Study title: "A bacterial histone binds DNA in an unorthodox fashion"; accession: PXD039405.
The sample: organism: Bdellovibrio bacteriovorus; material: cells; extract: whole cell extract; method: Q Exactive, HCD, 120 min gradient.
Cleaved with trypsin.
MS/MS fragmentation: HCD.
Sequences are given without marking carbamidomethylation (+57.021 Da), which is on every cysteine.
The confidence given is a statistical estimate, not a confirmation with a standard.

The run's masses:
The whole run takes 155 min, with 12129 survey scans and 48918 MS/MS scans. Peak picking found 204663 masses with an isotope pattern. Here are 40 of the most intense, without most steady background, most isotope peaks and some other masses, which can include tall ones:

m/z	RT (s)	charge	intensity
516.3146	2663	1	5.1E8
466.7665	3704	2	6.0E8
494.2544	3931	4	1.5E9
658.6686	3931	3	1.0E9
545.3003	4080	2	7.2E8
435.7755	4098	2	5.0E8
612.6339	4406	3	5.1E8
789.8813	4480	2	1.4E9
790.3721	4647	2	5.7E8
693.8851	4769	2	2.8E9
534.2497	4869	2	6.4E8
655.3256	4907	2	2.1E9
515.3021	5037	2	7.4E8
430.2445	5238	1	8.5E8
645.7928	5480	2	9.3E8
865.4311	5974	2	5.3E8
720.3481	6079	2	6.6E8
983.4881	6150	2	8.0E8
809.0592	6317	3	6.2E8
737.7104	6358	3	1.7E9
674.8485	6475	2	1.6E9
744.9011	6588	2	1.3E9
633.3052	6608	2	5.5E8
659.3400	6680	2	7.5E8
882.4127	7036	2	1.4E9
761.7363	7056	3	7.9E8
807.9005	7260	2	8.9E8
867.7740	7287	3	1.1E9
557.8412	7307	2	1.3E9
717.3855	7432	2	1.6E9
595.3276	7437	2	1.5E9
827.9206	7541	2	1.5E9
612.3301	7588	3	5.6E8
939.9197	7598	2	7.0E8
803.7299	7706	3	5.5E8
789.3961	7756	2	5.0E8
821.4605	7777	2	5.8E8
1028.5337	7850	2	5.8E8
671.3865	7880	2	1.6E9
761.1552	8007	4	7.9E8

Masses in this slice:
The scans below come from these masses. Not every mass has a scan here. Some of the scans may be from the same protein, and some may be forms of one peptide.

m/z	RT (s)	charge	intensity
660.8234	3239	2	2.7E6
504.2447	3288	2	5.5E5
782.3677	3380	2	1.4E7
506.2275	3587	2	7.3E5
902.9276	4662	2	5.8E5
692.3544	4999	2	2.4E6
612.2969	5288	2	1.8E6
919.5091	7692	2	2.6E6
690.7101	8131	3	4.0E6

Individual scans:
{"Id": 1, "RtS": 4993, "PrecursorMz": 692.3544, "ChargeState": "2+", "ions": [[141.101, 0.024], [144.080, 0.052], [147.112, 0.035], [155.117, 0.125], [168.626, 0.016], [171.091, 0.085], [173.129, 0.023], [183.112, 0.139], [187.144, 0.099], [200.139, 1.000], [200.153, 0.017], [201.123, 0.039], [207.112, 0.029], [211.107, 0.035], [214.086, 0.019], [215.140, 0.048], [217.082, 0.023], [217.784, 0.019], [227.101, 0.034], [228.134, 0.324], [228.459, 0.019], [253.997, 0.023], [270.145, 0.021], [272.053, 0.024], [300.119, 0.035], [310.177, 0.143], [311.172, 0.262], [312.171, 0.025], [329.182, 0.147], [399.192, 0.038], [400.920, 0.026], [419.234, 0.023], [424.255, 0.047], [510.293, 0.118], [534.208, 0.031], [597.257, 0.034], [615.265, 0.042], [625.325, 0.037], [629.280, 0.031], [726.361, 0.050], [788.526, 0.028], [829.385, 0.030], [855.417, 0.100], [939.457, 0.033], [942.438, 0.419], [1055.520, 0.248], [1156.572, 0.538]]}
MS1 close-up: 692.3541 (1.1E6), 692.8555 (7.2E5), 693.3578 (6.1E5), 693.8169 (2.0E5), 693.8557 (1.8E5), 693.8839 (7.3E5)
Best match: NITLSETDTVYK (99%)
Labelled peaks: y1 (147.112); int. LS-CO (173.129); int. LS-H2O (183.112); int. IT-CO (187.144); a2 (200.139); int. LS (201.123); b2-NH3 (211.107); int. IT (215.140); int. SE (217.082); b2 (228.134); y2 (310.177); b3-H2O (311.172); b3 (329.182); b4-H2O (424.255); y4 (510.293); y5 (625.325); y6 (726.361); y7 (855.417); y8 (942.438); y9 (1055.520); y10 (1156.572)

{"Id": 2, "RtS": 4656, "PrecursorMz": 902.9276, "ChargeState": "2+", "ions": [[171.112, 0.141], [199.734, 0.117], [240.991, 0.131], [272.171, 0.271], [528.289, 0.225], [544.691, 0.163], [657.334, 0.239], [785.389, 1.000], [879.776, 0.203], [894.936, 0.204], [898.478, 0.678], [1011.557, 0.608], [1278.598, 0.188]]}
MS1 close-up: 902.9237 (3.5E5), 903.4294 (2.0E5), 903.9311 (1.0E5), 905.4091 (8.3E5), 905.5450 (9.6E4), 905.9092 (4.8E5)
Best match: FSDSDNQLIQEQQPR (90%)
Labelled peaks: y2 (272.171); y4 (528.289); y5 (657.334); y6 (785.389); y7 (898.478); y8 (1011.557)

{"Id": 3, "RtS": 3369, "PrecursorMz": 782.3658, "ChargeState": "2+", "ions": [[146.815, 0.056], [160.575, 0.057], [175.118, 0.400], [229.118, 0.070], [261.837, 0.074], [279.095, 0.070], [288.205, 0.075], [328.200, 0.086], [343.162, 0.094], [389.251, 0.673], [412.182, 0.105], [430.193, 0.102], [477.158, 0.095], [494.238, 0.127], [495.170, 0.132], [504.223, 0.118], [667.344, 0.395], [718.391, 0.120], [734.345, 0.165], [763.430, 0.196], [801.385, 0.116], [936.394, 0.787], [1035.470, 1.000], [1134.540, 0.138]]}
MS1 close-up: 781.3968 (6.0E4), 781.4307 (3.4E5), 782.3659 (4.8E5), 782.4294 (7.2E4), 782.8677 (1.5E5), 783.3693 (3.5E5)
Best match: LDNSVVSDNTTRNE (90%)
Labelled peaks: b2 (229.118); b3 (343.162); b4-H2O (412.182); b4 (430.193); y6 (734.345); y8 (936.394); y9 (1035.470); y10 (1134.540)

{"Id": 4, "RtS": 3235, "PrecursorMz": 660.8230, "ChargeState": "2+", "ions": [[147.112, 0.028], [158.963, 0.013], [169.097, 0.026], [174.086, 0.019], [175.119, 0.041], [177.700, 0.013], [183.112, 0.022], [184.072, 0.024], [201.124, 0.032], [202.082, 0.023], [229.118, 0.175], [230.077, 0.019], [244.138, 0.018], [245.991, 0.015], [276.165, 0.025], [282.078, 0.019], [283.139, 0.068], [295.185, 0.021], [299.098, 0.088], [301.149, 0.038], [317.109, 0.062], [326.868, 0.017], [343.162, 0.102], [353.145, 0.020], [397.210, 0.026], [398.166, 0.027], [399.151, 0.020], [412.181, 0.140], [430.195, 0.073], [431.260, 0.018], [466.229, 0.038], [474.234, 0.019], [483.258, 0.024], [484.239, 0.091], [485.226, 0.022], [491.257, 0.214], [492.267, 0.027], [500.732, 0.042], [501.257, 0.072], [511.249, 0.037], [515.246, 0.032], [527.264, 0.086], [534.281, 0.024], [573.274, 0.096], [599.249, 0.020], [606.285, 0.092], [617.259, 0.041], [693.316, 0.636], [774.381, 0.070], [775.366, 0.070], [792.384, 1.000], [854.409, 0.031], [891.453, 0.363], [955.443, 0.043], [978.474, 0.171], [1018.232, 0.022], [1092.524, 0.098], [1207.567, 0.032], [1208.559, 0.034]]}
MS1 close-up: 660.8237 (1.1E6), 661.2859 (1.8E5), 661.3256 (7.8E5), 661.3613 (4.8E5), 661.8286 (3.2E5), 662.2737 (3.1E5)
Relative to scan 3, the neutral mass is about 243.09 Da lighter. The peaks in common include scan 3's b2, b3 and b4. Moved by the same mass: that scan's y6 to 491.257 (y4 here), y8 to 693.316 (y6 here), y9 to 792.384 (y7 here), y10 to 891.453 (y8 here).
Best match: LDNSVVSDNTTR (99%)
Labelled peaks: int. NS-CO (174.086); y1 (175.119); int. NS-H2O (184.072); a2 (201.124); int. NS (202.082); b2 (229.118); int. DN (230.077); y2 (276.165); int. NSV-H2O (283.139); int. DNS-H2O (299.098); int. NSV (301.149); int. DNS (317.109); b3 (343.162); b4-H2O (412.181); b4 (430.195); y4-NH3 (474.234); y4 (491.257); b5-H2O (511.249); y5 (606.285); y6 (693.316); y7-H2O (774.381); y7-NH3 (775.366); y7 (792.384); y8 (891.453); y9 (978.474); y10 (1092.524); y11 (1207.567)

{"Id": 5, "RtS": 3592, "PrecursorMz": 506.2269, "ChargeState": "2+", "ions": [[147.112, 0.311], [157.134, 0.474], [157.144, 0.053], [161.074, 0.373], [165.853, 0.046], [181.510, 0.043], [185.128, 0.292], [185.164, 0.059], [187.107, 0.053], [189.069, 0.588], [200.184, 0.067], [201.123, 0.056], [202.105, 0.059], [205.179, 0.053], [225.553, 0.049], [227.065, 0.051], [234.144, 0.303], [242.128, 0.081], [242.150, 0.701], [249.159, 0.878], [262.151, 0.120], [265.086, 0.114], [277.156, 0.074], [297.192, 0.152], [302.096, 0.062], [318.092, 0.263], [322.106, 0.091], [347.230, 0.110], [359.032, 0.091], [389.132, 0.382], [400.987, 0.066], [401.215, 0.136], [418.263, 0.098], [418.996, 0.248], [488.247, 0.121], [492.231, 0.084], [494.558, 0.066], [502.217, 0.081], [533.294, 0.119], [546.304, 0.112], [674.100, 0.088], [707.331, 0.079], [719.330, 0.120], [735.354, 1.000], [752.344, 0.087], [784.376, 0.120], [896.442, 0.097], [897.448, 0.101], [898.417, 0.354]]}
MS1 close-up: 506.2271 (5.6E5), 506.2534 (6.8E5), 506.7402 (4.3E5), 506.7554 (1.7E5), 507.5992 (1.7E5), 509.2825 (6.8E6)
Best match: no confident match
Part of the spectrum fits: LYSDDALSK, 2+, precursor 506.25. Ions: y1 (147.112); y2 (234.144); b2 (277.156); y3 (347.230); y4 (418.263); y5 (533.294); y7 (735.354); y8 (898.417)

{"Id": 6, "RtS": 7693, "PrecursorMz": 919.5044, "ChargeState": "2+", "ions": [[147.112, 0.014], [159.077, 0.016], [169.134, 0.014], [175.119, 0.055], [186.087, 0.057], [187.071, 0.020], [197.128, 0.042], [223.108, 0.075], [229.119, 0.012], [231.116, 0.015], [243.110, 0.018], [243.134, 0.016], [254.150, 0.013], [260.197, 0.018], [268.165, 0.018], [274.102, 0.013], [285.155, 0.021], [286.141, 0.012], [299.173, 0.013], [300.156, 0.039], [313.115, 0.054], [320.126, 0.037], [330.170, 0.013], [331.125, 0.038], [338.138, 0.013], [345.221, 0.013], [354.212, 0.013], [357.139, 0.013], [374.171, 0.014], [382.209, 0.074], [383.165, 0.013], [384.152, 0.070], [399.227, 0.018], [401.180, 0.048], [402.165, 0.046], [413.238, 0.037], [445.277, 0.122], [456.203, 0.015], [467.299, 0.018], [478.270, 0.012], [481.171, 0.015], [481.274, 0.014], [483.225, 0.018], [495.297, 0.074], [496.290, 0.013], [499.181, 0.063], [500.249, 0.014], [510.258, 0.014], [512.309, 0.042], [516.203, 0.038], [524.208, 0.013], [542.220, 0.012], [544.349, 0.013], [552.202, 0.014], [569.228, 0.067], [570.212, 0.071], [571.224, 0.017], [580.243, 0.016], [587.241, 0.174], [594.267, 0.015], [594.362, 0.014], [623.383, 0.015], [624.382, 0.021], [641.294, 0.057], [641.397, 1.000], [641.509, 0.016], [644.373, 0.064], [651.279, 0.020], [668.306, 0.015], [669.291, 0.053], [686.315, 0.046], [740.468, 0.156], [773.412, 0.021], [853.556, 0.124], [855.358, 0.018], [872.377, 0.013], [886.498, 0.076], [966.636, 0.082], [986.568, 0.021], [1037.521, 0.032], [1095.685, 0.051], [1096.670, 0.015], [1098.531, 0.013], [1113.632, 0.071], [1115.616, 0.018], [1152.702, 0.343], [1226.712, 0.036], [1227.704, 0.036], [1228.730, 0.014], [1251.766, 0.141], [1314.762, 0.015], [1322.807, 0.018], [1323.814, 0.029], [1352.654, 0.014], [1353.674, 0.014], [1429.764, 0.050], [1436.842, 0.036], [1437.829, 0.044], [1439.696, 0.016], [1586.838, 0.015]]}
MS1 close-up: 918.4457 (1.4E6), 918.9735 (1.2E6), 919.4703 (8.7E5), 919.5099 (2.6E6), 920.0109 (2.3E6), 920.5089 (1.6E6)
Best match: DASGANAVGEILVPVGQLK (99%)
Labelled peaks: y1 (147.112); a2 (159.077); int. VP-CO (169.134); int. AN (186.087); b2 (187.071); int. VP (197.128); int. GAN (243.110); int. EI (243.134); int. PVG (254.150); y2 (260.197); b3 (274.102); int. NAV (285.155); int. VGE (286.141); int. GQL (299.173); int. GEI (300.156); b4-H2O (313.115); b4 (331.125); a5 (374.171); int. PVGQ (382.209); b5-H2O (384.152); int. VGEI (399.227); b5 (402.165); int. GEIL (413.238); y4 (445.277); b6-NH3 (499.181); b6 (516.203); y5 (544.349); b7-H2O (569.228); b7-NH3 (570.212); b7 (587.241); y6-NH3 (624.382); y6 (641.397); b8-H2O (668.306); b8-NH3 (669.291); b8 (686.315); y7 (740.468); y8 (853.556); b10-NH3 (855.358); b10 (872.377); y9 (966.636); y10 (1095.685); b12 (1098.531); y11 (1152.702); y12 (1251.766); y13 (1322.807); y13 M+1 (1323.814); y14 (1436.842)

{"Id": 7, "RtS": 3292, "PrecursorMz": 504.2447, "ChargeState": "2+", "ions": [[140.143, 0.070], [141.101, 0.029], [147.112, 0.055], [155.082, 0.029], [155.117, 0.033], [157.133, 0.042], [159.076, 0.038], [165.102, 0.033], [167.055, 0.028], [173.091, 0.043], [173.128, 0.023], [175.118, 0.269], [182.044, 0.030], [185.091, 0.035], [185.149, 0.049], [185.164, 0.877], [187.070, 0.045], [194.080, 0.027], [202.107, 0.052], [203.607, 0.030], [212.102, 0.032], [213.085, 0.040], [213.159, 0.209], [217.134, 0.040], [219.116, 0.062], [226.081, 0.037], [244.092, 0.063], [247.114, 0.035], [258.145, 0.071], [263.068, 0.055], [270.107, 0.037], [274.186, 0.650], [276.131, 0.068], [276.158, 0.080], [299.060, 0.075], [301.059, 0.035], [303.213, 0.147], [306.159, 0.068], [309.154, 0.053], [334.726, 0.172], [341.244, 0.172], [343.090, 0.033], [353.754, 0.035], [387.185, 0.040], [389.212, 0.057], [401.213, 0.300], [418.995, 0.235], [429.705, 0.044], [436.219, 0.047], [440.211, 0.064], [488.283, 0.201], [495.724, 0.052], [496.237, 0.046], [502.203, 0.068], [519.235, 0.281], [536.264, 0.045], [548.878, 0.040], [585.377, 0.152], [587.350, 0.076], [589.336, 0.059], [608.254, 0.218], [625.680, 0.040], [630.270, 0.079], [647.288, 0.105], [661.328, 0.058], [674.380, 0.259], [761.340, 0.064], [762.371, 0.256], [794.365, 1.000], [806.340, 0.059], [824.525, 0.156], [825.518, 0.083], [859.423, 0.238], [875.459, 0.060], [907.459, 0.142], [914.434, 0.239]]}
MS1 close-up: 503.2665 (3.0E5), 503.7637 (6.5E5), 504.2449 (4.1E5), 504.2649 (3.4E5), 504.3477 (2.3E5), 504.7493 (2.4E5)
Best match: ADM[Oxidation]SVVDVR (99%)
Labelled peaks: a2 (159.076); y1 (175.118); b2 (187.070); b3-CH4SO (270.107); y2 (274.186); y3 (389.212); y4 (488.283); y5 (587.350); y6 (674.380)

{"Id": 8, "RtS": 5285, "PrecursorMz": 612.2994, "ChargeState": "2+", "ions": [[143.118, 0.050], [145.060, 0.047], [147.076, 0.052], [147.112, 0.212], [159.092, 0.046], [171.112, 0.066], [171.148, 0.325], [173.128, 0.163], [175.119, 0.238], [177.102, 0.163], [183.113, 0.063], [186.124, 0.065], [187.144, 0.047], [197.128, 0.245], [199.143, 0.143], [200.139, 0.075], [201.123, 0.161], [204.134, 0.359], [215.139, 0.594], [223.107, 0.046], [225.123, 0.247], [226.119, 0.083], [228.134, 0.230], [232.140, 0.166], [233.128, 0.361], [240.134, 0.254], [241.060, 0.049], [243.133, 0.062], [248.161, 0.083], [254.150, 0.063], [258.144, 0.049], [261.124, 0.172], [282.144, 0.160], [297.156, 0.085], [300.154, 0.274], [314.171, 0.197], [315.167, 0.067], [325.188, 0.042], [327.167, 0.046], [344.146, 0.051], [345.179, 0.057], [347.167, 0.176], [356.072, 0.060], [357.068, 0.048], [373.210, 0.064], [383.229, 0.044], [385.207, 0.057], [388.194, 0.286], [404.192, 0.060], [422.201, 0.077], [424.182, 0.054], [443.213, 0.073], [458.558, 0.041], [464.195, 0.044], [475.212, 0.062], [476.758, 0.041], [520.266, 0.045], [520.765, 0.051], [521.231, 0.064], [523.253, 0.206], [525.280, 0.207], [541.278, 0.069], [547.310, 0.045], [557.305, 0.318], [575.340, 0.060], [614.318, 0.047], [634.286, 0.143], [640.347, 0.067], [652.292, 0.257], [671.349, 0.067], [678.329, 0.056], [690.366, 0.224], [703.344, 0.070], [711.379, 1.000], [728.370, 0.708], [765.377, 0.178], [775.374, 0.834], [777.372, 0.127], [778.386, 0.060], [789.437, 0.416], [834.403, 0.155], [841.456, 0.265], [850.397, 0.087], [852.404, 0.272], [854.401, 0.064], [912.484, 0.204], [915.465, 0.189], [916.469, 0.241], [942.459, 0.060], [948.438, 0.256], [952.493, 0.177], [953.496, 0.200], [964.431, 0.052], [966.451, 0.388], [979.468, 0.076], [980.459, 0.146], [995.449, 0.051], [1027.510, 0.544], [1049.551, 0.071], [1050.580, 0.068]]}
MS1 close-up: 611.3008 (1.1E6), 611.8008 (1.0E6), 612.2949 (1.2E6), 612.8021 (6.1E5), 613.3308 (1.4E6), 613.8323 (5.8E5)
Best match: not identified

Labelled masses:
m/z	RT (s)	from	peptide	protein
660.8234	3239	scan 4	LDNSVVSDNTTR	Uncharacterized protein (Q6MI98)
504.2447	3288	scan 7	ADM[Oxidation]SVVDVR	Uncharacterized protein (Q6MI98)
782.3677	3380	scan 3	LDNSVVSDNTTRNE	Uncharacterized protein (Q6MI98)
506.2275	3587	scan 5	no label	-
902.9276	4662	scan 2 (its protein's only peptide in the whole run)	FSDSDNQLIQEQQPR	histidine kinase (Q6MK30) (rests on one peptide)
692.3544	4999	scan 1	NITLSETDTVYK	Uncharacterized protein (Q6MI98)
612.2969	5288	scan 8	no label	-
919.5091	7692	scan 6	DASGANAVGEILVPVGQLK	Uncharacterized protein (Q6MI98)
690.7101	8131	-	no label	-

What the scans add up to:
- Scans 1, 3, 4, 6 and 7: 5 peptides of Uncharacterized protein (Bd3269, Q6MI98). These scans cover residues 18-26, 28-39, 67-85 and 199-212 of its 212 residues.